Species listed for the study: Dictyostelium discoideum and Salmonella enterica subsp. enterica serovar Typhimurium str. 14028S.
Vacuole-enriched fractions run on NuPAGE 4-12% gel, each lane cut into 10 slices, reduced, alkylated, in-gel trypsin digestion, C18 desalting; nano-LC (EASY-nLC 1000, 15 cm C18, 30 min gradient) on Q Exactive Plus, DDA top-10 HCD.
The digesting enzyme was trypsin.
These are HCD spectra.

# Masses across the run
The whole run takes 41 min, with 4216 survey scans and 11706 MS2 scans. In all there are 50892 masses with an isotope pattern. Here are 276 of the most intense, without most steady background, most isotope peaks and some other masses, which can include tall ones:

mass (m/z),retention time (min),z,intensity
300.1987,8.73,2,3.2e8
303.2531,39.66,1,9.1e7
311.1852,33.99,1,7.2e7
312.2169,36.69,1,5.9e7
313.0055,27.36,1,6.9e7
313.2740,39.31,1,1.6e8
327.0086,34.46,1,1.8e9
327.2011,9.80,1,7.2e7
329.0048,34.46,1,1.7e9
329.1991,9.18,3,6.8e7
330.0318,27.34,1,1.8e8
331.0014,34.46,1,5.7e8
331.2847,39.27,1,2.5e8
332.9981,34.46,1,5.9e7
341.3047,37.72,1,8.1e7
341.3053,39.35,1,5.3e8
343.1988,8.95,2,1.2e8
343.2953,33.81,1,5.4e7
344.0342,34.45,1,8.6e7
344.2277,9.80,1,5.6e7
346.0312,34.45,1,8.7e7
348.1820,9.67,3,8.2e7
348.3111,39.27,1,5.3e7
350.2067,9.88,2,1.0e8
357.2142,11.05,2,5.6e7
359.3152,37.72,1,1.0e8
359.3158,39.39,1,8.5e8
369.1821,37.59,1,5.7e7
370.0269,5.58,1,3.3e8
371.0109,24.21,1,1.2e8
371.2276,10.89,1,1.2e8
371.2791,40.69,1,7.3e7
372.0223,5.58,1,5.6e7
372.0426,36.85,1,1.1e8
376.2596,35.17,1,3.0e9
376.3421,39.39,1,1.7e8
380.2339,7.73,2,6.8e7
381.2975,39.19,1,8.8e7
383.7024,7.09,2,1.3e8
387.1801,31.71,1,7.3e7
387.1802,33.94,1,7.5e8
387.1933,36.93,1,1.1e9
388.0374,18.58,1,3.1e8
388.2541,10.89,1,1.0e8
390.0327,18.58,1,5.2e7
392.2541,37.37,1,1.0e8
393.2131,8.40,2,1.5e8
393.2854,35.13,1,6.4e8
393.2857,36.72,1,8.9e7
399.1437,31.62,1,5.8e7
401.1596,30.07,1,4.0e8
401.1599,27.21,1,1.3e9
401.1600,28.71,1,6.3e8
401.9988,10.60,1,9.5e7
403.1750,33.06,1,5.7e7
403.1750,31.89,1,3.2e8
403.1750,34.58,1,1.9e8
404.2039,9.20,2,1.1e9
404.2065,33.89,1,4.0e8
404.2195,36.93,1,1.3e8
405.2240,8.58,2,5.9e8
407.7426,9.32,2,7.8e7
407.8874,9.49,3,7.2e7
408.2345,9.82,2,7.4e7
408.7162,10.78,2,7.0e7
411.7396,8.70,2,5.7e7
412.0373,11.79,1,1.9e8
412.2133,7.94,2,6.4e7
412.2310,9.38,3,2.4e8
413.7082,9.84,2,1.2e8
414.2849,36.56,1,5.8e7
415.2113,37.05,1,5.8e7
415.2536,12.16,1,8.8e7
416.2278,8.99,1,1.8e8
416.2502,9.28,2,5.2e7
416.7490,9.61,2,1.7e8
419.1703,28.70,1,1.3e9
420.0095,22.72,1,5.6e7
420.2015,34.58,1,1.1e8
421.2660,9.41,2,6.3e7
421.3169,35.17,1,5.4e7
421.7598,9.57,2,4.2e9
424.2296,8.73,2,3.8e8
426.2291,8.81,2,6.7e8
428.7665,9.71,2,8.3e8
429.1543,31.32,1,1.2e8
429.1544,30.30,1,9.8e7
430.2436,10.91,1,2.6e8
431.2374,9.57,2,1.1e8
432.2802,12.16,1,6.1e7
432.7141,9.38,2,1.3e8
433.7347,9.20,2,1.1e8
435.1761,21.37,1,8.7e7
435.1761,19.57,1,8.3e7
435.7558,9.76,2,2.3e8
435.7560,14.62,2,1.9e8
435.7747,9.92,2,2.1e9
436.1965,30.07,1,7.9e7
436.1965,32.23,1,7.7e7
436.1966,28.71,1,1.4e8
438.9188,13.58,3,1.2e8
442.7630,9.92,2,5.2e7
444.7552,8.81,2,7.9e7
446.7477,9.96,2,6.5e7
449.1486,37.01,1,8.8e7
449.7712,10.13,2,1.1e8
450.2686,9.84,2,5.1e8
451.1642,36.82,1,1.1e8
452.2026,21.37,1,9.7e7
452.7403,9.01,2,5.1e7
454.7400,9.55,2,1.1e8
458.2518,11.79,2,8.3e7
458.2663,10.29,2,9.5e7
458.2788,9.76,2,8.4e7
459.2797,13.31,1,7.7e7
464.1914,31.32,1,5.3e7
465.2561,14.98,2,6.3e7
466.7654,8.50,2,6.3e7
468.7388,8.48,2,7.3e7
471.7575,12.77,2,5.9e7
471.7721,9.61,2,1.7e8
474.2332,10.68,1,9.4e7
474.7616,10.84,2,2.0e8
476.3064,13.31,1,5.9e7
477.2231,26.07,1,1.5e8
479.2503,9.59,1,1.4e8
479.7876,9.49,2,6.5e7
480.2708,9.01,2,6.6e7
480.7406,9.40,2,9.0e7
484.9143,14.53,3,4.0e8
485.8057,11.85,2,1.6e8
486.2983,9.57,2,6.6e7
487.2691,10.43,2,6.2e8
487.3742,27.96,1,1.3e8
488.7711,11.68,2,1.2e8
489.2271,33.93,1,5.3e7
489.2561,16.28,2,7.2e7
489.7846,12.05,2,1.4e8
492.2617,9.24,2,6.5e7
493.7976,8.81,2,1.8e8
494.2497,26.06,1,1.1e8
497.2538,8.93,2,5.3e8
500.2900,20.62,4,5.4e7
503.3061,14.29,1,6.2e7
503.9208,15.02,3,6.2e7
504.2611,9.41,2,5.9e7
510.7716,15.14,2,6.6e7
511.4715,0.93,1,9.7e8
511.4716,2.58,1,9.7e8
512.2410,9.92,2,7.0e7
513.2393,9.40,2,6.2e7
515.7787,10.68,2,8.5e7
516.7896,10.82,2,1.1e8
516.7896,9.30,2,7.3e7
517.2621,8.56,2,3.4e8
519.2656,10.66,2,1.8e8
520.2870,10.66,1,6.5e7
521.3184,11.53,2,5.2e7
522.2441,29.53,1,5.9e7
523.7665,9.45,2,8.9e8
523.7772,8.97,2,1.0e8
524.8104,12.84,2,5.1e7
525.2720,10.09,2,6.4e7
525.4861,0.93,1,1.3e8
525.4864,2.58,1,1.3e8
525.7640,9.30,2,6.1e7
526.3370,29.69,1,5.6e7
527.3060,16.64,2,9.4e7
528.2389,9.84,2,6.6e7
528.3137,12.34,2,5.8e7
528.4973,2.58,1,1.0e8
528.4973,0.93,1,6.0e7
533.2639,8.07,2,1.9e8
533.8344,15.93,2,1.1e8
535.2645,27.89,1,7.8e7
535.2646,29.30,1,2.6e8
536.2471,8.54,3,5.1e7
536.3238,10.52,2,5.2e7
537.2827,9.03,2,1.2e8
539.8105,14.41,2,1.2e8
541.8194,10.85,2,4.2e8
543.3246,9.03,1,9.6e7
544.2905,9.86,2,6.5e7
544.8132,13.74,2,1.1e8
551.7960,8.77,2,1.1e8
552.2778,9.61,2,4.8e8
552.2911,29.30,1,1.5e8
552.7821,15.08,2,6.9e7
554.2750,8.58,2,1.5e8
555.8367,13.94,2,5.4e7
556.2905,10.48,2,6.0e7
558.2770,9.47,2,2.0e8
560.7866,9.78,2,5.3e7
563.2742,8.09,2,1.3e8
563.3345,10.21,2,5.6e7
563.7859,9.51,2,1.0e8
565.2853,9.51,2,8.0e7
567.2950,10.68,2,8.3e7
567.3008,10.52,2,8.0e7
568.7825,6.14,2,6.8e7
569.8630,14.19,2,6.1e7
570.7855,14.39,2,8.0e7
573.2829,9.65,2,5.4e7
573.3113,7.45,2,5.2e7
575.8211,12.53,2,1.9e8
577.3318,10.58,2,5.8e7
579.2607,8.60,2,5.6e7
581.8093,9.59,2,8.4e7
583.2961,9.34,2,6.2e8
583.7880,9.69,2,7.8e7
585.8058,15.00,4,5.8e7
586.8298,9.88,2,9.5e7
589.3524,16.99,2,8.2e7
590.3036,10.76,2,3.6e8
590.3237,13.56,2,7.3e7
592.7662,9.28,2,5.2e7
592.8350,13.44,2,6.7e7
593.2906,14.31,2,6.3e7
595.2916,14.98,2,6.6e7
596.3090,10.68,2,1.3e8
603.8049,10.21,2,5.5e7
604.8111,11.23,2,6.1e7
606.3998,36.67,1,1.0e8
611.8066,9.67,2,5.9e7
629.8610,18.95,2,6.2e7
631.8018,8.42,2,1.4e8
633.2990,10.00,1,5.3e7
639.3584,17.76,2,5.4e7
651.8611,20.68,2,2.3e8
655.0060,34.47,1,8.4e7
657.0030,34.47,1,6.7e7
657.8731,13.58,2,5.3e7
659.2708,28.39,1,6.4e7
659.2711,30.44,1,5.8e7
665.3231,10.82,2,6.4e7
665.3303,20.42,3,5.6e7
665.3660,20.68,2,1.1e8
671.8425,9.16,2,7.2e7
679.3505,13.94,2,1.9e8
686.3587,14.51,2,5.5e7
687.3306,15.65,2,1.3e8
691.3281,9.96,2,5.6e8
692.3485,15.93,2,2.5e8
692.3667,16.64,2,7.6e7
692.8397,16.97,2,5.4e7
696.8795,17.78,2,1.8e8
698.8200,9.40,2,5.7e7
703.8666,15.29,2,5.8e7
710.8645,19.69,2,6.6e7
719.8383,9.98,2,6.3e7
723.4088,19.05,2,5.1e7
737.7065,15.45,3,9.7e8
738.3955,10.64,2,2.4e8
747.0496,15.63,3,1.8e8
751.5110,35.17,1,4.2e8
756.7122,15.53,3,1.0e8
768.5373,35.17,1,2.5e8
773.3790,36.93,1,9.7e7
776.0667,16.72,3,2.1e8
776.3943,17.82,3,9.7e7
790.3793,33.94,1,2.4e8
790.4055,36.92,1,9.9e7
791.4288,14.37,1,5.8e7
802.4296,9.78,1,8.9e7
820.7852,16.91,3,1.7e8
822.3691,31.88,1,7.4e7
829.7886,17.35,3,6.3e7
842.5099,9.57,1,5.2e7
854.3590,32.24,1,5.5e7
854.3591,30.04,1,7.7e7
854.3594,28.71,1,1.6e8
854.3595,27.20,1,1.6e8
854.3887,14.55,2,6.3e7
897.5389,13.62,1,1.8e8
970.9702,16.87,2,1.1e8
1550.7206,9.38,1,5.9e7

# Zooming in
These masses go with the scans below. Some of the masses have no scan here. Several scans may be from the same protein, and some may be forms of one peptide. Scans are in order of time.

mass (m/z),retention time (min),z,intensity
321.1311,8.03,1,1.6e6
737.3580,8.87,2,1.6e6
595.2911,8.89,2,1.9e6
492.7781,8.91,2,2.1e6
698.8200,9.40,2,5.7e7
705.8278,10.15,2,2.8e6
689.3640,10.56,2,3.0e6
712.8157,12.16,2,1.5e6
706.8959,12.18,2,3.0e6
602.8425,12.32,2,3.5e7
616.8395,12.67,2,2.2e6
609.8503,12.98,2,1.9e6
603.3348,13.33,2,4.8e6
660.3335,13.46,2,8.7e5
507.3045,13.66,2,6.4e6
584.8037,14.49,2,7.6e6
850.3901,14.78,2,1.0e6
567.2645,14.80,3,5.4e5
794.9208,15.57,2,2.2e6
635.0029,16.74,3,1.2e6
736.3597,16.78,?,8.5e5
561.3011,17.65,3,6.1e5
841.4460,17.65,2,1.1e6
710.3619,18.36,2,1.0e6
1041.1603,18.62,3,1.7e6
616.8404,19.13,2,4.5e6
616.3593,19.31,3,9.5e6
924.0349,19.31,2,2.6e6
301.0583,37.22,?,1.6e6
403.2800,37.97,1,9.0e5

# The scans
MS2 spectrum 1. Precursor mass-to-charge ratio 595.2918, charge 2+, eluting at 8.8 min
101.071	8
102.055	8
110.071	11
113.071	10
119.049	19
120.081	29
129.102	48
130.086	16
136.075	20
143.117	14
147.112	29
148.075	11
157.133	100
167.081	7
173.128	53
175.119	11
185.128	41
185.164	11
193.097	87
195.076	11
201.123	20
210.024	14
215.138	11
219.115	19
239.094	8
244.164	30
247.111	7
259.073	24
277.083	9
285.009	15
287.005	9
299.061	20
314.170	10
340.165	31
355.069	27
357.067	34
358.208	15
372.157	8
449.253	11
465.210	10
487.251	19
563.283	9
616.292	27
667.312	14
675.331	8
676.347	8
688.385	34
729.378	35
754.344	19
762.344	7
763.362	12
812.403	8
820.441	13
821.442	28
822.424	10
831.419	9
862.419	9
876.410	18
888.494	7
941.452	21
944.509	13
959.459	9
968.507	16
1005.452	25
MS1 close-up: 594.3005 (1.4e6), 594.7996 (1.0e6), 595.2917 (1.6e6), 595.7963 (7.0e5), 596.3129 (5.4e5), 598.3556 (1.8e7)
Sequences that fit:
  AIEM(ox)LEENPK: 99%
From: Serine palmitoyltransferase 1 (sptA, Q55FL5)
Peak annotations: 147.112 is y1, 244.164 is y2, 358.208 is y3, 487.251 is y4, 616.292 is y5, 729.378 is y6, 876.410 is y7, 1005.452 is y8, 185.128 is b2, 314.170 is b3, 129.102 is y1-H2O, 130.086 is y1-NH3, 941.452 is y8-CH4SO, 157.133 is a2, 102.055 is immonium E

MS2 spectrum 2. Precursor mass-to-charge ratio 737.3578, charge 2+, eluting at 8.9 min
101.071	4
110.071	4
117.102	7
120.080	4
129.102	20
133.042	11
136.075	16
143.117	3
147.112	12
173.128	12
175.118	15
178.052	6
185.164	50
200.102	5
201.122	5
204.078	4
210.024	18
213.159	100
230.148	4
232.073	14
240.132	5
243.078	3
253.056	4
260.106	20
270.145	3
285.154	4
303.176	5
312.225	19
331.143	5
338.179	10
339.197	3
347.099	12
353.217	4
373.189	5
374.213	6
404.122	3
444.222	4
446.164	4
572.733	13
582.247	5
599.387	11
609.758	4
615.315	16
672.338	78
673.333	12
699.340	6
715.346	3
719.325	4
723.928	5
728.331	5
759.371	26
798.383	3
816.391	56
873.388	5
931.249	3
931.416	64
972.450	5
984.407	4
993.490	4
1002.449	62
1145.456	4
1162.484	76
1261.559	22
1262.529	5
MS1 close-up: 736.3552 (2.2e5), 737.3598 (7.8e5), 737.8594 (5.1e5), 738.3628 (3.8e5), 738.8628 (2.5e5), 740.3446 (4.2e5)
Sequences that fit: unidentified

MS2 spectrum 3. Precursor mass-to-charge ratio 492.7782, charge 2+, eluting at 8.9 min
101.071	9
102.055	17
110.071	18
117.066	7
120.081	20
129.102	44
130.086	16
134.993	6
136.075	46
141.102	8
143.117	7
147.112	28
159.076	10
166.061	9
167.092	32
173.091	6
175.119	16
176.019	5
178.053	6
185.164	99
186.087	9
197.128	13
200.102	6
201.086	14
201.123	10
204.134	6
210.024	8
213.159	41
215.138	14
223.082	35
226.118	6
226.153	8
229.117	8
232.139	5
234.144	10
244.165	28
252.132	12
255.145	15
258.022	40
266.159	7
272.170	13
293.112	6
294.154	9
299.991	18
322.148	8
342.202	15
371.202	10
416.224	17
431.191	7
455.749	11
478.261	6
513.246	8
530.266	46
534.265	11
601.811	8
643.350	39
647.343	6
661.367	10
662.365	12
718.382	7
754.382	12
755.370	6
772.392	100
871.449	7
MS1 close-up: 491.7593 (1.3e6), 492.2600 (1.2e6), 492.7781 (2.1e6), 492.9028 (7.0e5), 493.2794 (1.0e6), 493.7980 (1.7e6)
Sequences that fit:
  LVEINGSPR: 99%
From: Nicotinate phosphoribosyltransferase (naprt, Q55G10)
Peak annotations: 175.119 is y1, 272.170 is y2, 416.224 is y4, 530.266 is y5, 643.350 is y6, 772.392 is y7, 213.159 is b2, 342.202 is b3, 255.145 is y2-NH3, 200.102 is y4-NH3(2+), 754.382 is y7-H2O, 755.370 is y7-NH3, 185.164 is a2, 201.123 is int VE-CO, 229.117 is int VE, 102.055 is immonium E

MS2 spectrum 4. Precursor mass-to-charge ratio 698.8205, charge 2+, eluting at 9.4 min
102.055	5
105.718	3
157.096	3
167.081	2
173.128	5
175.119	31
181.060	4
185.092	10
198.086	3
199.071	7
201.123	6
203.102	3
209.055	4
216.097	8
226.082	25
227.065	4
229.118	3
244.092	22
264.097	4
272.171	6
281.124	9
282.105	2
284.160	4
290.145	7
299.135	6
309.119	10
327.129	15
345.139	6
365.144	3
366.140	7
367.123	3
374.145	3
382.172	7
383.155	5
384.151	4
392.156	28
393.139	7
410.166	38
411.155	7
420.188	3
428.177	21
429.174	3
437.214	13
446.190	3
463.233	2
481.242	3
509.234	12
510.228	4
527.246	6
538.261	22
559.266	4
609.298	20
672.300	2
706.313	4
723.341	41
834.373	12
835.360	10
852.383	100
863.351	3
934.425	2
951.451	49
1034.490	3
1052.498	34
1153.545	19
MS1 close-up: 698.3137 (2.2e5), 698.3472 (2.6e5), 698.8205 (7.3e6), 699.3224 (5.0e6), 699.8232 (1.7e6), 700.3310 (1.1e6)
Sequences that fit:
  ENTTVENATFDR: 99%
From: Conditioned medium factor receptor 1 (cmfB, Q9U641)
Peak annotations: 175.119 is y1, 290.145 is y2, 437.214 is y3, 538.261 is y4, 609.298 is y5, 723.341 is y6, 852.383 is y7, 951.451 is y8, 1052.498 is y9, 1153.545 is y10, 244.092 is b2, 345.139 is b3, 446.190 is b4, 420.188 is y3-NH3, 706.313 is y6-NH3, 834.373 is y7-H2O, 835.360 is y7-NH3, 934.425 is y8-NH3, 1034.490 is y9-H2O, 226.082 is b2-H2O, 227.065 is b2-NH3, 327.129 is b3-H2O, 428.177 is b4-H2O, 527.246 is b5-H2O, 102.055 is a1, 216.097 is a2, 173.128 is int TV-CO, 185.092 is int TT-H2O, 201.123 is int TV, 203.102 is int TT, 229.118 is int VE

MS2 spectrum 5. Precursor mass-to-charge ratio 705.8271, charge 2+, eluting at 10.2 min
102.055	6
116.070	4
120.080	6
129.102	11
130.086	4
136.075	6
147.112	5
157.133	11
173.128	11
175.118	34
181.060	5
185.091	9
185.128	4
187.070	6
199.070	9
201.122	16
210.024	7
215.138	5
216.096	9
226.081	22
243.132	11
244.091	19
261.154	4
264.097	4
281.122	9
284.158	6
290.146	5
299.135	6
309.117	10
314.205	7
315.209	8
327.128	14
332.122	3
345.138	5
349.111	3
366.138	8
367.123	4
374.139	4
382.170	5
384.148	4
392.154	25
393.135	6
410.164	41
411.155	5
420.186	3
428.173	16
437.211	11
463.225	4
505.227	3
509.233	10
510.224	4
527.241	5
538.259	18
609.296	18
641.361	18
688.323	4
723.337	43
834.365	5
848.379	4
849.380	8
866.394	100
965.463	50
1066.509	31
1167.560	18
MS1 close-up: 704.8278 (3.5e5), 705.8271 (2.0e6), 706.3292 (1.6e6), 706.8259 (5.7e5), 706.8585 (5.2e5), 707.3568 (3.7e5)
Against scan 4, the neutral mass is about 14.01 Da heavier. Recurring here: scan 4's b2, b3, y1, y2, y3, y4, y5 and y6. Moved by the same mass: scan 4's y7 to 866.394, y8 to 965.463, y9 to 1066.509, y10 to 1167.560.
Sequences that fit:
  ENTTVE(me)NATFDR: 90%
From: Conditioned medium factor receptor 1 (cmfB, Q9U641)
Peak annotations: 175.118 is y1, 290.146 is y2, 437.211 is y3, 538.259 is y4, 609.296 is y5, 723.337 is y6, 866.394 is y7, 965.463 is y8, 1066.509 is y9, 1167.560 is y10, 244.091 is b2, 345.138 is b3, 420.186 is y3-NH3, 848.379 is y7-H2O, 226.081 is b2-H2O, 327.128 is b3-H2O, 428.173 is b4-H2O, 527.241 is b5-H2O, 102.055 is a1, 216.096 is a2, 173.128 is int TV-CO, 201.122 is int TV, 215.138 is int VE(me)-CO, 243.132 is int VE(me), 120.080 is immonium F

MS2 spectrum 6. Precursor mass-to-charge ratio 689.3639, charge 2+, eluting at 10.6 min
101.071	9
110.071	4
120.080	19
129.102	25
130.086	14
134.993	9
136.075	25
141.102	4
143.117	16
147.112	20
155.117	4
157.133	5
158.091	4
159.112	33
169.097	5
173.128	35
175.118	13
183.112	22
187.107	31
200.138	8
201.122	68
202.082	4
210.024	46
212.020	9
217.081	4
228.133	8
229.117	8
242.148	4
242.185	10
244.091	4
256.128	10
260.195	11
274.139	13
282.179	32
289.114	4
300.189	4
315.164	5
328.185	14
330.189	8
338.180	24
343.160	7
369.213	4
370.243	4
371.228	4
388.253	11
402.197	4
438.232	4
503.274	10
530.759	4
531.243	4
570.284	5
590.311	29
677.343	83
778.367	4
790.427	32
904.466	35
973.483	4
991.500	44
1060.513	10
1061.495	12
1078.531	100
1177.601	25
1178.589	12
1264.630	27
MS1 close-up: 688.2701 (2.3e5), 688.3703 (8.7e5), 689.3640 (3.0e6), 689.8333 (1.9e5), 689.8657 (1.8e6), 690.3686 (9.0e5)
Sequences that fit:
  ISVSSNLSSDQIK: 99%
From: Serine palmitoyltransferase 1 (sptA, Q55FL5)
Peak annotations: 147.112 is y1, 260.195 is y2, 388.253 is y3, 503.274 is y4, 590.311 is y5, 677.343 is y6, 790.427 is y7, 904.466 is y8, 991.500 is y9, 1078.531 is y10, 1177.601 is y11, 1264.630 is y12, 201.122 is b2, 300.189 is b3, 129.102 is y1-H2O, 130.086 is y1-NH3, 242.185 is y2-H2O, 370.243 is y3-H2O, 371.228 is y3-NH3, 973.483 is y9-H2O, 1060.513 is y10-H2O, 1061.495 is y10-NH3, 530.759 is y10-H2O(2+), 183.112 is b2-H2O, 282.179 is b3-H2O, 369.213 is b4-H2O, 570.284 is b6-H2O, 173.128 is a2, 159.112 is int SV-CO, 169.097 is int SV-H2O, 187.107 is int SV, 200.138 is int NL-CO, 202.082 is int SN, 228.133 is int NL, 242.148 is int QI, 244.091 is int DQ, 256.128 is int SVS-H2O, 274.139 is int SVS, 289.114 is int SSN, 315.164 is int SNL, 402.197 is int SSNL, 101.071 is immonium Q

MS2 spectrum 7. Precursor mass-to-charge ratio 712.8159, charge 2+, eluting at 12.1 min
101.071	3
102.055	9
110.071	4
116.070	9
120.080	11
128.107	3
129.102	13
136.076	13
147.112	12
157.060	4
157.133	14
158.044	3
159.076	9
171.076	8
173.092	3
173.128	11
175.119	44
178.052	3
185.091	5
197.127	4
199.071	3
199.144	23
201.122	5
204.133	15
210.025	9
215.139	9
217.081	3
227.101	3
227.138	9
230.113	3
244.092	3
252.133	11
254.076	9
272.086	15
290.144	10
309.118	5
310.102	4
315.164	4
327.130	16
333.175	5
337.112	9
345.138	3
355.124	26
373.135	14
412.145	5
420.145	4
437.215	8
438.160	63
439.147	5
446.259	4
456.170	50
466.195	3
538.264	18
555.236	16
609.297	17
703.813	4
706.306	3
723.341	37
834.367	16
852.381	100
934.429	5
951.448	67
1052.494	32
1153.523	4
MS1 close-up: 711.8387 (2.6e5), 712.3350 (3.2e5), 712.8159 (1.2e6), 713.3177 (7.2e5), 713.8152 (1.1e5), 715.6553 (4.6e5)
Compared with scan 4, the neutral mass is about 27.99 Da heavier. The peaks in common include scan 4's y2, y3, y4, y5, y6, y7, y8 and y9. Shifted by that mass: that scan's b2 to 272.086, b3 to 373.135.
Sequences that fit:
  (fo)-ENTTVENATFDR: 90%
From: Conditioned medium factor receptor 1 (cmfB, Q9U641)
Peak annotations: 175.119 is y1, 290.144 is y2, 437.215 is y3, 538.264 is y4, 609.297 is y5, 723.341 is y6, 852.381 is y7, 951.448 is y8, 1052.494 is y9, 158.044 is b1, 272.086 is b2, 373.135 is b3, 706.306 is y6-NH3, 834.367 is y7-H2O, 934.429 is y8-NH3, 254.076 is b2-H2O, 355.124 is b3-H2O, 456.170 is b4-H2O, 555.236 is b5-H2O, 244.092 is a2, 345.138 is a3, 703.813 is p-H2O(2+), 173.092 is int AT, 173.128 is int TV-CO, 201.122 is int TV, 102.055 is immonium E, 120.080 is immonium F

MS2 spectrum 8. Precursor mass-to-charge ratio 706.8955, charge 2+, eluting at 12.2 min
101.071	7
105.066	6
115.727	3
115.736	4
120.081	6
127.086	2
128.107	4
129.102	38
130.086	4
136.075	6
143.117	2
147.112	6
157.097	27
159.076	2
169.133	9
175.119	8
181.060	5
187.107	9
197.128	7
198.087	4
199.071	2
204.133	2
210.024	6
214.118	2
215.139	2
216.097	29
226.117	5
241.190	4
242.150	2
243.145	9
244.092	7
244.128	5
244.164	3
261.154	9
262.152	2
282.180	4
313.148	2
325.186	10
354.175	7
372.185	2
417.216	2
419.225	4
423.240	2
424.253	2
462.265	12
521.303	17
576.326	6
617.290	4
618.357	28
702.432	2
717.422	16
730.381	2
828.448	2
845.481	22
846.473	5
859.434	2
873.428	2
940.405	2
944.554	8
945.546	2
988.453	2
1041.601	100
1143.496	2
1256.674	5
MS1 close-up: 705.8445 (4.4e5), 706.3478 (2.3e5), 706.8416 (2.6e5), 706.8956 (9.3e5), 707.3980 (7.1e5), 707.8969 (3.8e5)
Sequences that fit:
  GVSQPVQVGVSLSR: 99%
From: Serine palmitoyltransferase 1 (sptA, Q55FL5)
Peak annotations: 175.119 is y1, 262.152 is y2, 462.265 is y4, 618.357 is y6, 717.422 is y7, 845.481 is y8, 423.240 is y8(2+), 944.554 is y9, 1041.601 is y10, 521.303 is y10(2+), 157.097 is b2, 244.128 is b3, 372.185 is b4, 828.448 is y8-NH3, 576.326 is y11-H2O(2+), 226.117 is b3-H2O, 354.175 is b4-H2O, 129.102 is a2, 169.133 is int PV-CO, 187.107 is int VS, 197.128 is int PV, 198.087 is int SQ-H2O, 216.097 is int SQ, 313.148 is int SQP, 325.186 is int QPV, 424.253 is int PVQV, 101.071 is immonium Q

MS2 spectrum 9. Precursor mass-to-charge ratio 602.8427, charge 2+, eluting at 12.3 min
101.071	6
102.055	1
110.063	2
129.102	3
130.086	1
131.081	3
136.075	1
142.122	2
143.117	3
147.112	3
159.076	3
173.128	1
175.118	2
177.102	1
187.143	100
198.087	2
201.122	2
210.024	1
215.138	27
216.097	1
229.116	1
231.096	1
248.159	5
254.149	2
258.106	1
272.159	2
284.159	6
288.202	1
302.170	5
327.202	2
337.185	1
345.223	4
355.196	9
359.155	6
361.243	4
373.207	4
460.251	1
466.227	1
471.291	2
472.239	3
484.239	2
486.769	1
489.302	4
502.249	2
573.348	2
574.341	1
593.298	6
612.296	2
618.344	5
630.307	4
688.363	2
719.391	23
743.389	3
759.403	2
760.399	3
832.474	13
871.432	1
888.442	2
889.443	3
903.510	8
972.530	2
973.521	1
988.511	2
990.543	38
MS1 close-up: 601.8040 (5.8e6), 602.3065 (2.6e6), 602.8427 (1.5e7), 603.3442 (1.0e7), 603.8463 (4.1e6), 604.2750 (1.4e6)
Sequences that fit:
  TLSAITEQITK: 99%
From: Conditioned medium factor receptor 1 (cmfB, Q9U641)
Peak annotations: 147.112 is y1, 248.159 is y2, 361.243 is y3, 489.302 is y4, 618.344 is y5, 719.391 is y6, 832.474 is y7, 903.510 is y8, 990.543 is y9, 215.138 is b2, 302.170 is b3, 373.207 is b4, 129.102 is y1-H2O, 130.086 is y1-NH3, 471.291 is y4-H2O, 972.530 is y9-H2O, 973.521 is y9-NH3, 486.769 is y9-H2O(2+), 284.159 is b3-H2O, 355.196 is b4-H2O, 187.143 is a2, 131.081 is int SA-CO, 159.076 is int SA, 173.128 is int LS-CO, 201.122 is int LS, 231.096 is int TE, 254.149 is int LSA-H2O, 258.106 is int EQ, 272.159 is int LSA, 359.155 is int TEQ, 472.239 is int ITEQ, 101.071 is immonium Q, 102.055 is immonium E

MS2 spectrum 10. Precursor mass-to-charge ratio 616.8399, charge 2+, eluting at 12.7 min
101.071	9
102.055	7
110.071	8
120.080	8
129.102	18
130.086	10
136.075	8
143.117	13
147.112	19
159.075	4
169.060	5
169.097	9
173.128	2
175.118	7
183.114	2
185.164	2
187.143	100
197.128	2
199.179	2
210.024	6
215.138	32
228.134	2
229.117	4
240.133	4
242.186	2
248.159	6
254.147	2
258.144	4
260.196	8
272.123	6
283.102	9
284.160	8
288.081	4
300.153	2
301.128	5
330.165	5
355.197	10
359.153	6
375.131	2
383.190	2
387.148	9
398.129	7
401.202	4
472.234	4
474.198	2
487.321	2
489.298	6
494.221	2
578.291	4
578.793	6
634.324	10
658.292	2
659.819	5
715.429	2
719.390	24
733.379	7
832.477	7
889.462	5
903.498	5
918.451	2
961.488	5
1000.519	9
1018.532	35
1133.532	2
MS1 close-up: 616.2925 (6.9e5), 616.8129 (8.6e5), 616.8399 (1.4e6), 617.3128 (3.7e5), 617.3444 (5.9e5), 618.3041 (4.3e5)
Against scan 9, this peptide measures about 27.99 Da heavier. The peaks in common include that scan's b2, y1, y2, y4, y6, y7 and y8. Moved by the same mass: that scan's b3 to 330.165, b4 to 401.202, y9 to 1018.532.
Sequences that fit:
  TLS(fo)AITEQITK: 90%
From: Conditioned medium factor receptor 1 (cmfB, Q9U641)
Peak annotations: 147.112 is y1, 248.159 is y2, 489.298 is y4, 719.390 is y6, 832.477 is y7, 903.498 is y8, 1018.532 is y9, 215.138 is b2, 330.165 is b3, 401.202 is b4, 129.102 is y1-H2O, 130.086 is y1-NH3, 1000.519 is y9-H2O, 197.128 is b2-H2O, 383.190 is b4-H2O, 187.143 is a2, 229.117 is int LS(fo), 300.153 is int LS(fo)A, 359.153 is int TEQ, 472.234 is int ITEQ, 101.071 is immonium Q, 102.055 is immonium E

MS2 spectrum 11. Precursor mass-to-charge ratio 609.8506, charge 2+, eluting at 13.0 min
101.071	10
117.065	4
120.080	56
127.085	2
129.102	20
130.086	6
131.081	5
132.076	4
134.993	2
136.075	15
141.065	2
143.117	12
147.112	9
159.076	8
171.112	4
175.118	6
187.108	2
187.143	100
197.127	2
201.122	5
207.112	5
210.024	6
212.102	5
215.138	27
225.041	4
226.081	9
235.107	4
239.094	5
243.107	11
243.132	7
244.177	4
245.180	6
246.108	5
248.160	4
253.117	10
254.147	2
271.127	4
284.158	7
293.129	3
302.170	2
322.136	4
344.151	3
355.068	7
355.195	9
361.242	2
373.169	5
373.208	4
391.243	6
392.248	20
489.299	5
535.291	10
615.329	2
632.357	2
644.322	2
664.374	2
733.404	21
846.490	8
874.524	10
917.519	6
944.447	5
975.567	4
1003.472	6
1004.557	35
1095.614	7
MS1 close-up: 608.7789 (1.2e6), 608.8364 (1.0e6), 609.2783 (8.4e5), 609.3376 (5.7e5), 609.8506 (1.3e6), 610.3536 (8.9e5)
Relative to scan 9, the neutral mass is about 14.02 Da heavier. The peaks in common include that scan's b2, b3, b4, y1, y2, y3 and y4. Moved by the same mass: that scan's y5 to 632.357, y6 to 733.404, y7 to 846.490, y8 to 917.519, y9 to 1004.557.
Sequences that fit:
  TLSAITE(me)QITK: 90%
From: Conditioned medium factor receptor 1 (cmfB, Q9U641)
Peak annotations: 147.112 is y1, 248.160 is y2, 361.242 is y3, 489.299 is y4, 632.357 is y5, 733.404 is y6, 846.490 is y7, 917.519 is y8, 1004.557 is y9, 215.138 is b2, 302.170 is b3, 373.208 is b4, 129.102 is y1-H2O, 130.086 is y1-NH3, 615.329 is y5-NH3, 197.127 is b2-H2O, 284.158 is b3-H2O, 355.195 is b4-H2O, 187.143 is a2, 131.081 is int SA-CO, 141.065 is int SA-H2O, 159.076 is int SA, 201.122 is int LS, 373.169 is int TE(me)Q, 101.071 is immonium Q

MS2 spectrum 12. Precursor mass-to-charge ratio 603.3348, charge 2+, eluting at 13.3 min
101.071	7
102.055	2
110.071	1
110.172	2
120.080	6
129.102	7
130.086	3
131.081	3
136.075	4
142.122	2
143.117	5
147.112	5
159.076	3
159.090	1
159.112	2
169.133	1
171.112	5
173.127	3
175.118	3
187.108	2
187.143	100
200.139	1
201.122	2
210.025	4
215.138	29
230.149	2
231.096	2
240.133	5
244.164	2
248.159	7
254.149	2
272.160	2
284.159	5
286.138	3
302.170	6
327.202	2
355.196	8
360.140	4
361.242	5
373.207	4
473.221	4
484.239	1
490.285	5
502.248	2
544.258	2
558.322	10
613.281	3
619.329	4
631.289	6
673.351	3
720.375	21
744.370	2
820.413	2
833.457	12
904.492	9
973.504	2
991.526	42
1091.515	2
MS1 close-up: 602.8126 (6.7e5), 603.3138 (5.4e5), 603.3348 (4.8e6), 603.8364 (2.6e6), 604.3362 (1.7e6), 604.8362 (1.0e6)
Compared with scan 9, this peptide measures about 0.98 Da heavier. The peaks in common include that scan's b2, b3, b4, y1, y2 and y3. Moved by the same mass: that scan's y4 to 490.285, y5 to 619.329, y6 to 720.375, y7 to 833.457, y8 to 904.492.
Sequences that fit:
  TLSAITEQ(deam)ITK: 99%
From: Conditioned medium factor receptor 1 (cmfB, Q9U641)
Peak annotations: 147.112 is y1, 248.159 is y2, 361.242 is y3, 490.285 is y4, 619.329 is y5, 720.375 is y6, 833.457 is y7, 904.492 is y8, 991.526 is y9, 215.138 is b2, 302.170 is b3, 373.207 is b4, 129.102 is y1-H2O, 130.086 is y1-NH3, 230.149 is y2-H2O, 284.159 is b3-H2O, 355.196 is b4-H2O, 187.143 is a2, 131.081 is int SA-CO, 159.076 is int SA, 173.127 is int LS-CO, 201.122 is int LS, 231.096 is int TE, 254.149 is int LSA-H2O, 272.160 is int LSA, 360.140 is int TEQ(deam), 473.221 is int ITEQ(deam), 102.055 is immonium E

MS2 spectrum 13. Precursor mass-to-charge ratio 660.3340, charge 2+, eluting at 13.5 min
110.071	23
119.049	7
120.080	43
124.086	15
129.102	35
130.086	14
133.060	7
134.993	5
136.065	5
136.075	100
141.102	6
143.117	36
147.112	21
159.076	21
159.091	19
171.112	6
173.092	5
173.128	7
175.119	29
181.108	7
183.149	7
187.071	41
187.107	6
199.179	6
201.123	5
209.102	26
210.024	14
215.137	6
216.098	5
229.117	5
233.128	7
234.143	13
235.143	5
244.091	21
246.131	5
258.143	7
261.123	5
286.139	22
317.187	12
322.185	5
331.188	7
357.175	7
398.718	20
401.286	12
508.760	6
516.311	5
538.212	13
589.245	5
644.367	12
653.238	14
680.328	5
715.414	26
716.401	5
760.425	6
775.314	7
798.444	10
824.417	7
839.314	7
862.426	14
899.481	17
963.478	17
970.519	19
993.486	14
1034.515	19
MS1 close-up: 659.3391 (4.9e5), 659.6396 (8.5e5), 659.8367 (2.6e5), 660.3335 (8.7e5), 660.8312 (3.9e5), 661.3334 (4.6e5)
Sequences that fit:
  DAVATM(ox)AQDILR: 99%
From: Conditioned medium factor receptor 1 (cmfB, Q9U641)
Peak annotations: 175.119 is y1, 401.286 is y3, 516.311 is y4, 644.367 is y5, 715.414 is y6, 963.478 is y8, 1034.515 is y9, 187.071 is b2, 286.139 is b3, 357.175 is b4, 798.444 is y7-CH4SO, 508.760 is y9-H2O(2+), 159.076 is a2, 258.143 is a3

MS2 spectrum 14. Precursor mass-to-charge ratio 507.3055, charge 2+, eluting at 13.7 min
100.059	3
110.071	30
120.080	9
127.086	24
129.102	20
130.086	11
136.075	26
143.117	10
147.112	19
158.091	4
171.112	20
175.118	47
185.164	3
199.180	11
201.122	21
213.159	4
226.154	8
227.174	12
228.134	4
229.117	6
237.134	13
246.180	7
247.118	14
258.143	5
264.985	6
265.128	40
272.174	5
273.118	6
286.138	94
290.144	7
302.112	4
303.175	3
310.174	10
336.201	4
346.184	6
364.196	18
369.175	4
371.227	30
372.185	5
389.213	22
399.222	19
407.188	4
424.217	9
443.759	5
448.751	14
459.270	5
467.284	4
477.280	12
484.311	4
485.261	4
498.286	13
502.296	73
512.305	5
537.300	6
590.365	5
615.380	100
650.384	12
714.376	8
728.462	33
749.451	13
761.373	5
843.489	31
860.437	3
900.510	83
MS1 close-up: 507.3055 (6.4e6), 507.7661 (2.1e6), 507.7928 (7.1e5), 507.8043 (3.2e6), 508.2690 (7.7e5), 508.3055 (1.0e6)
Sequences that fit:
  IGDIIIVDR: 99%
From: Serine palmitoyltransferase 1 (sptA, Q55FL5)
Peak annotations: 175.118 is y1, 290.144 is y2, 389.213 is y3, 502.296 is y4, 615.380 is y5, 728.462 is y6, 843.489 is y7, 900.510 is y8, 171.112 is b2, 286.138 is b3, 399.222 is b4, 512.305 is b5, 158.091 is y1-NH3, 273.118 is y2-NH3, 372.185 is y3-NH3, 143.117 is a2, 258.143 is a3, 371.227 is a4, 484.311 is a5, 185.164 is int IV-CO, 199.180 is int II-CO, 201.122 is int DI-CO, 213.159 is int IV, 227.174 is int II, 229.117 is int DI

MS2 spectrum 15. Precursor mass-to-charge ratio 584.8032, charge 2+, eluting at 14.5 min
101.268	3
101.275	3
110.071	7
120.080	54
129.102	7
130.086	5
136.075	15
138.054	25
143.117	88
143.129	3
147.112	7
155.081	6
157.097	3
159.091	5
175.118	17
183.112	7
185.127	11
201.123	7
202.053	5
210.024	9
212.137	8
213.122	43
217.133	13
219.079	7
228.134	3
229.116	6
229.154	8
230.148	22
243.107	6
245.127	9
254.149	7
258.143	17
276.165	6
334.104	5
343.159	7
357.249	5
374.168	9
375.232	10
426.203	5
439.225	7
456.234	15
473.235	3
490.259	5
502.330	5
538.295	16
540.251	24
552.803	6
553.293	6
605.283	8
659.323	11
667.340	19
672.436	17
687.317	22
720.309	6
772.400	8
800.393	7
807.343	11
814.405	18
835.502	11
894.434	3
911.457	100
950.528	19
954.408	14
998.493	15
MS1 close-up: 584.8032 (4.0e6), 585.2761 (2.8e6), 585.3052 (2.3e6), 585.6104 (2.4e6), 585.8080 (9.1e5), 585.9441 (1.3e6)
Sequences that fit:
  AM(ox)DYGLLLTR: 90%
From: Serine palmitoyltransferase 1 (sptA, Q55FL5)
Peak annotations: 175.118 is y1, 276.165 is y2, 502.330 is y4, 672.436 is y6, 835.502 is y7, 950.528 is y8, 219.079 is b2, 334.104 is b3, 155.081 is b2-CH4SO, 552.803 is p-CH4SO(2+), 136.075 is immonium Y

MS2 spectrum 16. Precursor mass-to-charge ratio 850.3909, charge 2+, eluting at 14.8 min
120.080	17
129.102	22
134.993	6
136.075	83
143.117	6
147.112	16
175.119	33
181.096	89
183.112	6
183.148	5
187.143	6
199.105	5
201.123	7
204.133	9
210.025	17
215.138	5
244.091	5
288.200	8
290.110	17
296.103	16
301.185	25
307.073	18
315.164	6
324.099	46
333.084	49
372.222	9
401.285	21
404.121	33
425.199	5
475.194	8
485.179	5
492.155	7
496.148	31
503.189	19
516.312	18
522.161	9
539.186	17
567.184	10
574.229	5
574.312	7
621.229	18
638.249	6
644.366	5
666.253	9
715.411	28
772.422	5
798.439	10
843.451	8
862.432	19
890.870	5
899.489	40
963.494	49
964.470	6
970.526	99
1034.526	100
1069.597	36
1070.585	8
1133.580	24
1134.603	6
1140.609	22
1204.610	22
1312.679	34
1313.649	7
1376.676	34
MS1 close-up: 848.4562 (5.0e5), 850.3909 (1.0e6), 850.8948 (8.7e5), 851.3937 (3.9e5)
Relative to scan 13, this peptide measures about 380.11 Da heavier. Shared peaks include scan 13's y1, y3, y4, y5, y6, y8 and y9. Shifted by that mass: that scan's b2 to 567.184 (b5 here), b3 to 666.253 (b6 here).
Sequences that fit:
  YC(cam)GDAVATM(ox)AQDILR: 99%
From: Conditioned medium factor receptor 1 (cmfB, Q9U641)
Peak annotations: 175.119 is y1, 288.200 is y2, 401.285 is y3, 516.312 is y4, 644.366 is y5, 715.411 is y6, 862.432 is y7, 963.494 is y8, 1034.526 is y9, 1133.580 is y10, 1376.676 is y13, 324.099 is b2, 496.148 is b4, 567.184 is b5, 666.253 is b6, 798.439 is y7-CH4SO, 899.489 is y8-CH4SO, 970.526 is y9-CH4SO, 1069.597 is y10-CH4SO, 1312.679 is y13-CH4SO, 296.103 is a2, 539.186 is a5, 244.091 is int QD, 333.084 is int C(cam)GD, 404.121 is int C(cam)GDA, 136.075 is immonium Y

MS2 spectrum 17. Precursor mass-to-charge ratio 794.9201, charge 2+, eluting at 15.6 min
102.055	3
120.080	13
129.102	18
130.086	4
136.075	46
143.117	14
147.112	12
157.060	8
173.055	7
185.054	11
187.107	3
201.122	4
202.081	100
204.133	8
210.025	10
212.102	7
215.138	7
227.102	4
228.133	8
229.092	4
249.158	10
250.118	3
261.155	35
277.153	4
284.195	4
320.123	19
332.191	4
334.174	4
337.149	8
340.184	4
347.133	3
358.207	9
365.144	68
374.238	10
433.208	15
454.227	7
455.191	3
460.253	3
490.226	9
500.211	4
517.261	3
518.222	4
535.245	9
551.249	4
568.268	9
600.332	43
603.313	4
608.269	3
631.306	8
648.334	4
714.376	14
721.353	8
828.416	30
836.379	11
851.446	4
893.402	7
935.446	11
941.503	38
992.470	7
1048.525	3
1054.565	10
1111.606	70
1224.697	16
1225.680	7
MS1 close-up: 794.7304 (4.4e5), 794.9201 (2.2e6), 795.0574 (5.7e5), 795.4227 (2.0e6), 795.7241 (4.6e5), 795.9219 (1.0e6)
Sequences that fit:
  SNYLGLINNPEINK: 99%
From: Serine palmitoyltransferase 1 (sptA, Q55FL5)
Peak annotations: 147.112 is y1, 261.155 is y2, 374.238 is y3, 600.332 is y5, 714.376 is y6, 828.416 is y7, 941.503 is y8, 1111.606 is y10, 1224.697 is y11, 202.081 is b2, 365.144 is b3, 535.245 is b5, 648.334 is b6, 129.102 is y1-H2O, 130.086 is y1-NH3, 185.054 is b2-NH3, 347.133 is b3-H2O, 518.222 is b5-NH3, 631.306 is b6-NH3, 337.149 is a3, 212.102 is int NP, 227.102 is int PE, 228.133 is int IN, 229.092 is int NN, 249.158 is int YL-CO, 277.153 is int YL, 284.195 is int LGL, 334.174 is int YLG, 340.184 is int PEI, 454.227 is int NPEI, 102.055 is immonium E, 136.075 is immonium Y

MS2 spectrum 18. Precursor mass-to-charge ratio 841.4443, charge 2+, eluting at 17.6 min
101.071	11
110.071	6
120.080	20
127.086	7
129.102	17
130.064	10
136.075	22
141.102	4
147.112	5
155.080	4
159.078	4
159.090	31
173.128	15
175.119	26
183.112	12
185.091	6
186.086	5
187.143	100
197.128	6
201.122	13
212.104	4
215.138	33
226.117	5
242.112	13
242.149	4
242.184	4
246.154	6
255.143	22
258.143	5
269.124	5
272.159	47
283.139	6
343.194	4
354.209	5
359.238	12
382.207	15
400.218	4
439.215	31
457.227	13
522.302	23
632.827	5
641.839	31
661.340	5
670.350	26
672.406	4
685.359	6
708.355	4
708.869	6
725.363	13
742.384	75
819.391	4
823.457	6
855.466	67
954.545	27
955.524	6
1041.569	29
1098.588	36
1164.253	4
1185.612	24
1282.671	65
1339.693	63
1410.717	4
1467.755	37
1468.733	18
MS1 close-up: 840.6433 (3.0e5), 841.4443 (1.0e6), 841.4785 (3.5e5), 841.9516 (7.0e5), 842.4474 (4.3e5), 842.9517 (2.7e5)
Sequences that fit:
  TIGAGPSGSVLGYYLAR: 90%
From: Conditioned medium factor receptor 1 (cmfB, Q9U641)
Peak annotations: 175.119 is y1, 246.154 is y2, 359.238 is y3, 522.302 is y4, 685.359 is y5, 742.384 is y6, 855.466 is y7, 954.545 is y8, 1041.569 is y9, 1098.588 is y10, 1185.612 is y11, 1282.671 is y12, 641.839 is y12(2+), 1339.693 is y13, 670.350 is y13(2+), 1410.717 is y14, 1467.755 is y15, 215.138 is b2, 272.159 is b3, 343.194 is b4, 400.218 is b5, 725.363 is y6-NH3, 632.827 is y12-H2O(2+), 661.340 is y13-H2O(2+), 197.128 is b2-H2O, 382.207 is b5-H2O, 187.143 is a2, 127.086 is int GP-CO, 155.080 is int GP, 185.091 is int PS, 186.086 is int GAG, 226.117 is int AGP, 242.112 is int GPS, 242.149 is int IGA, 283.139 is int GAGP, 136.075 is immonium Y

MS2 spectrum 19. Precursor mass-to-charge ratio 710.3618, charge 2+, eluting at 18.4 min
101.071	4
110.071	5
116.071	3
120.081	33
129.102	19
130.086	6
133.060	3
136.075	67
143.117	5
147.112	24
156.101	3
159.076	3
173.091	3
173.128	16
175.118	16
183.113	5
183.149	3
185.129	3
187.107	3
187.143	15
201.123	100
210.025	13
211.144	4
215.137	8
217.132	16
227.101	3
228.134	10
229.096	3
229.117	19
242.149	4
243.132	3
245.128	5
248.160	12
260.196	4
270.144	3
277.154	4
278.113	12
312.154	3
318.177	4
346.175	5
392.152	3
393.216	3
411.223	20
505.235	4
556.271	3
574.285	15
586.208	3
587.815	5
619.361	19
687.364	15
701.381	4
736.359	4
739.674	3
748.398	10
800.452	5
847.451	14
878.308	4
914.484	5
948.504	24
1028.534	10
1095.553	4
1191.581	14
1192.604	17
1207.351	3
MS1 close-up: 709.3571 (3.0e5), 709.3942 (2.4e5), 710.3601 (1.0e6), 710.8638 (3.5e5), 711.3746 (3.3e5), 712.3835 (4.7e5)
Sequences that fit:
  DIYNNILYYTK: 99%
From: Serine palmitoyltransferase 1 (sptA, Q55FL5)
Peak annotations: 147.112 is y1, 248.160 is y2, 411.223 is y3, 574.285 is y4, 687.364 is y5, 800.452 is y6, 914.484 is y7, 1028.534 is y8, 229.117 is b2, 129.102 is y1-H2O, 130.086 is y1-NH3, 393.216 is y3-H2O, 556.271 is y4-H2O, 201.123 is a2, 228.134 is int NI, 277.154 is int IY, 278.113 is int YN, 392.152 is int YNN, 505.235 is int IYNN, 136.075 is immonium Y

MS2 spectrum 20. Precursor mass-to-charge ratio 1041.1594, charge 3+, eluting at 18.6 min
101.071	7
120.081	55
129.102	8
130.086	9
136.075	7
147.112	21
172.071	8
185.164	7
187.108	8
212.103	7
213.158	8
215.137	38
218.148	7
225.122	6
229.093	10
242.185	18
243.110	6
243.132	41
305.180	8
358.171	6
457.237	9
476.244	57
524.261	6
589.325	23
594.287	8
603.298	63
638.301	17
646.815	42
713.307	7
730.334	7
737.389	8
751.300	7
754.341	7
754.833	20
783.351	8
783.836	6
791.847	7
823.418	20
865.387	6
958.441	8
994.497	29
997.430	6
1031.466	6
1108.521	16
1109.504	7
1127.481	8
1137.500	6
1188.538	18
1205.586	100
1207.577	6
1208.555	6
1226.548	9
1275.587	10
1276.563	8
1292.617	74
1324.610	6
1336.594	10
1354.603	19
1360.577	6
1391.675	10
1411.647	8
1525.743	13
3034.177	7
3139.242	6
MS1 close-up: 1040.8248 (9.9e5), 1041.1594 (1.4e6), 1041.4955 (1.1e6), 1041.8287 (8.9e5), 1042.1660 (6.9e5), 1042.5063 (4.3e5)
Sequences that fit:
  ELVDEDLGHFAQNGGFVSPNGNSFIGNSAK as its M+1 isotope: 99%
From: Conditioned medium factor receptor 1 (cmfB, Q9U641)
Peak annotations: 147.112 is y1, 218.148 is y2, 305.180 is y3, 476.244 is y5, 589.325 is y6, 823.418 is y8, 994.497 is y10, 1108.521 is y11, 1205.586 is y12, 603.298 is y12(2+), 1292.617 is y13, 646.815 is y13(2+), 1391.675 is y14, 243.132 is b2, 457.237 is b4, 1226.548 is b11, 1354.603 is b12, 791.847 is b15(2+), 865.387 is b16(2+), 958.441 is b18(2+), 129.102 is y1-H2O, 130.086 is y1-NH3, 1188.538 is y12-NH3, 594.287 is y12-H2O(2+), 1275.587 is y13-NH3, 638.301 is y13-NH3(2+), 225.122 is b2-H2O, 1137.500 is b10-H2O, 1208.555 is b11-H2O, 1336.594 is b12-H2O, 754.341 is b14-H2O(2+), 754.833 is b14-NH3(2+), 783.351 is b15-NH3(2+), 215.137 is a2, 172.071 is int NG, 185.164 is int LV-CO, 187.108 is int VS, 212.103 is int PN, 213.158 is int LV, 229.093 is int NGG, 101.071 is immonium Q, 120.081 is immonium F

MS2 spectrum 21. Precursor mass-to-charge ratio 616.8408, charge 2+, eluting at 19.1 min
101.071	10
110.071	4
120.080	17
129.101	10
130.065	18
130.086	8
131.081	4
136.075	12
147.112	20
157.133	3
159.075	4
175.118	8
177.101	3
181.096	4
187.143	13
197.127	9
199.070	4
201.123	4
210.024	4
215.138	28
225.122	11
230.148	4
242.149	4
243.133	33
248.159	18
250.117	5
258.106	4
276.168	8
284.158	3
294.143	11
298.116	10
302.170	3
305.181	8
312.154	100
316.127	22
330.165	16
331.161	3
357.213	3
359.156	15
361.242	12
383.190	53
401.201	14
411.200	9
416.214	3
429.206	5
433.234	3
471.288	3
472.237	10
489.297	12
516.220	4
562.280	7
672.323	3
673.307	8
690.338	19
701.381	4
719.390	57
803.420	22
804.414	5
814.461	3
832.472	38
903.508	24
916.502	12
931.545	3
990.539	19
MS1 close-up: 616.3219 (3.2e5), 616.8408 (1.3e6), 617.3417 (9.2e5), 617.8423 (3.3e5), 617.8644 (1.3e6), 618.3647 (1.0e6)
Same precursor as scan 10, but 6 min later. A modification may sit on another residue here, which would move the fragments between the two sites. Shared peaks include scan 10's b3, b4, y1, y2, y4, y6, y7 and y8.
Sequences that fit:
  (fo)-TLSAITEQITK: 90%
From: Conditioned medium factor receptor 1 (cmfB, Q9U641)
Peak annotations: 147.112 is y1, 248.159 is y2, 361.242 is y3, 489.297 is y4, 719.390 is y6, 832.472 is y7, 903.508 is y8, 990.539 is y9, 243.133 is b2, 330.165 is b3, 401.201 is b4, 129.101 is y1-H2O, 130.086 is y1-NH3, 230.148 is y2-H2O, 471.288 is y4-H2O, 701.381 is y6-H2O, 814.461 is y7-H2O, 225.122 is b2-H2O, 312.154 is b3-H2O, 383.190 is b4-H2O, 215.138 is a2, 302.170 is a3, 131.081 is int SA-CO, 159.075 is int SA, 201.123 is int LS, 242.149 is int QI, 258.106 is int EQ, 359.156 is int TEQ, 472.237 is int ITEQ, 101.071 is immonium Q

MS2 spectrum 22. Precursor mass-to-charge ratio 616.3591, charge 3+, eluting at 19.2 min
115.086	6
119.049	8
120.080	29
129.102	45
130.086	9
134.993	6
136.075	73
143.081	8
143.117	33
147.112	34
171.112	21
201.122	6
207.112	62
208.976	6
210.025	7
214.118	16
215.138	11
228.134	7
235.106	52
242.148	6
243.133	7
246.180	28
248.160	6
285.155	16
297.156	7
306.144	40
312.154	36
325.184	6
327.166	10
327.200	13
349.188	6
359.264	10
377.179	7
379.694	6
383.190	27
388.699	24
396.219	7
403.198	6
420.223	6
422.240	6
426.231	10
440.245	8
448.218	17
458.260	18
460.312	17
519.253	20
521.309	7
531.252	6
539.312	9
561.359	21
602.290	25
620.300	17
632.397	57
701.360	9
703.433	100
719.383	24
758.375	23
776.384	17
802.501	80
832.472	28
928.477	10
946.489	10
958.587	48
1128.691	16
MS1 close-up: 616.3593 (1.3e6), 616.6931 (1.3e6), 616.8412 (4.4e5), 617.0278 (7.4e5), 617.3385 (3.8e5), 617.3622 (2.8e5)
Sequences that fit:
  YAAAAATVGLGVVAATTIVK: 99%
From: Conditioned medium factor receptor 1 (cmfB, Q9U641)
Peak annotations: 147.112 is y1, 246.180 is y2, 359.264 is y3, 460.312 is y4, 561.359 is y5, 632.397 is y6, 703.433 is y7, 802.501 is y8, 958.587 is y10, 1128.691 is y12, 235.106 is b2, 306.144 is b3, 377.179 is b4, 448.218 is b5, 519.253 is b6, 620.300 is b7, 776.384 is b9, 946.489 is b11, 129.102 is y1-H2O, 130.086 is y1-NH3, 602.290 is b7-H2O, 701.360 is b8-H2O, 758.375 is b9-H2O, 928.477 is b11-H2O, 207.112 is a2, 349.188 is a4, 420.223 is a5, 115.086 is int AA-CO, 143.081 is int AA, 143.117 is int GL-CO, 171.112 is int GL, 201.122 is int TV, 214.118 is int AAA, 215.138 is int TI, 228.134 is int GLG, 242.148 is int VAA, 285.155 is int AAAA, 327.200 is int VGLG, 136.075 is immonium Y

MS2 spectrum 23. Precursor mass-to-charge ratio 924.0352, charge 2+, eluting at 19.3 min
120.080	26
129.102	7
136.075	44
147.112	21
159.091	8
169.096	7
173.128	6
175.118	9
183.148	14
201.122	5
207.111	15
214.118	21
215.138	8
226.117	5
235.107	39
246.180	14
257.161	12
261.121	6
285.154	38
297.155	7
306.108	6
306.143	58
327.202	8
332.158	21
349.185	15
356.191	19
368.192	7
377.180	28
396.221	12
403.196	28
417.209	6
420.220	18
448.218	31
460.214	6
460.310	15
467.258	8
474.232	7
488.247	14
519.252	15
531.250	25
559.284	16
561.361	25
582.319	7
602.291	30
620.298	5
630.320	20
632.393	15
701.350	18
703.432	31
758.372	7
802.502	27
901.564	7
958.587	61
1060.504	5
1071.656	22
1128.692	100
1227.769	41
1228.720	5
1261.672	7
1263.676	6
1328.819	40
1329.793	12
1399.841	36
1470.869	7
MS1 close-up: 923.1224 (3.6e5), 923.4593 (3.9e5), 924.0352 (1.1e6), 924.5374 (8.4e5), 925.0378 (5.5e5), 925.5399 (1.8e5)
Same neutral mass as scan 22, in a different charge state and at about the same time. The peaks in common include that scan's y2, y4, y5, y6, y7, y8, y10 and y12.
Sequences that fit:
  YAAAAATVGLGVVAATTIVK: 99%
From: Conditioned medium factor receptor 1 (cmfB, Q9U641)
Peak annotations: 147.112 is y1, 246.180 is y2, 460.310 is y4, 561.361 is y5, 632.393 is y6, 703.432 is y7, 802.502 is y8, 901.564 is y9, 958.587 is y10, 1128.692 is y12, 1227.769 is y13, 1328.819 is y14, 1399.841 is y15, 1470.869 is y16, 235.107 is b2, 306.143 is b3, 377.180 is b4, 448.218 is b5, 519.252 is b6, 620.298 is b7, 129.102 is y1-H2O, 602.291 is b7-H2O, 701.350 is b8-H2O, 758.372 is b9-H2O, 207.111 is a2, 349.185 is a4, 420.220 is a5, 173.128 is int TV-CO, 201.122 is int TV, 214.118 is int AAA, 215.138 is int TI, 285.154 is int AAAA, 327.202 is int VGLG, 136.075 is immonium Y

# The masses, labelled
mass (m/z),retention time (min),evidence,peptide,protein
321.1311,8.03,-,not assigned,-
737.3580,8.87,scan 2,not assigned,-
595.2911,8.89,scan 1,AIEM(ox)LEENPK,sptA
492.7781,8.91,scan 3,LVEINGSPR,naprt
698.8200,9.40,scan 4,ENTTVENATFDR,cmfB
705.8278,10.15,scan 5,ENTTVE(me)NATFDR,cmfB
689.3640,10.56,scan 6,ISVSSNLSSDQIK,sptA
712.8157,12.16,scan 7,(fo)-ENTTVENATFDR,cmfB
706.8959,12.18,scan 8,GVSQPVQVGVSLSR,sptA
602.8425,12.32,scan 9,TLSAITEQITK,cmfB
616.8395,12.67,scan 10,TLS(fo)AITEQITK,cmfB
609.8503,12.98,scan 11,TLSAITE(me)QITK,cmfB
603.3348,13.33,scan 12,TLSAITEQ(deam)ITK,cmfB
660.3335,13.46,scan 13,DAVATM(ox)AQDILR,cmfB
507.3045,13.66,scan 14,IGDIIIVDR,sptA
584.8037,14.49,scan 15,AM(ox)DYGLLLTR,sptA
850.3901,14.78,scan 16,YC(cam)GDAVATM(ox)AQDILR,cmfB
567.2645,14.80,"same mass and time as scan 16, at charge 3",YC(cam)GDAVATM(ox)AQDILR,cmfB
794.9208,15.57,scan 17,SNYLGLINNPEINK,sptA
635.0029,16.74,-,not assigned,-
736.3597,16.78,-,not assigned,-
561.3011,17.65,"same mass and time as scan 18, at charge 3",TIGAGPSGSVLGYYLAR,cmfB
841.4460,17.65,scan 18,TIGAGPSGSVLGYYLAR,cmfB
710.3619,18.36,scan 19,DIYNNILYYTK,sptA
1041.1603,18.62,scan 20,ELVDEDLGHFAQNGGFVSPNGNSFIGNSAK as its M+1 isotope,cmfB
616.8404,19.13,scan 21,(fo)-TLSAITEQITK,cmfB
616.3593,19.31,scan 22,YAAAAATVGLGVVAATTIVK,cmfB
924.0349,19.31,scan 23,YAAAAATVGLGVVAATTIVK,cmfB
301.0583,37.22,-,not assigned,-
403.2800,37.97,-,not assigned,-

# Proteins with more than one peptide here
- Scans 1, 6, 8, 14, 15, 17 and 19: 7 peptides of Serine palmitoyltransferase 1 (sptA, Q55FL5). These scans cover residues 5-15, 108-121, 183-205, 350-359, 424-433 and 450-462 of its 479 residues.
- Scans 4, 5, 7, 9, 10, 11, 12, 13, 16, 18, 20, 21, 22 and 23: 7 peptides of Conditioned medium factor receptor 1 (cmfB, Q9U641). These scans cover residues 9-19, 37-56, 85-101, 119-133, 140-169 and 207-218 of its 510 residues.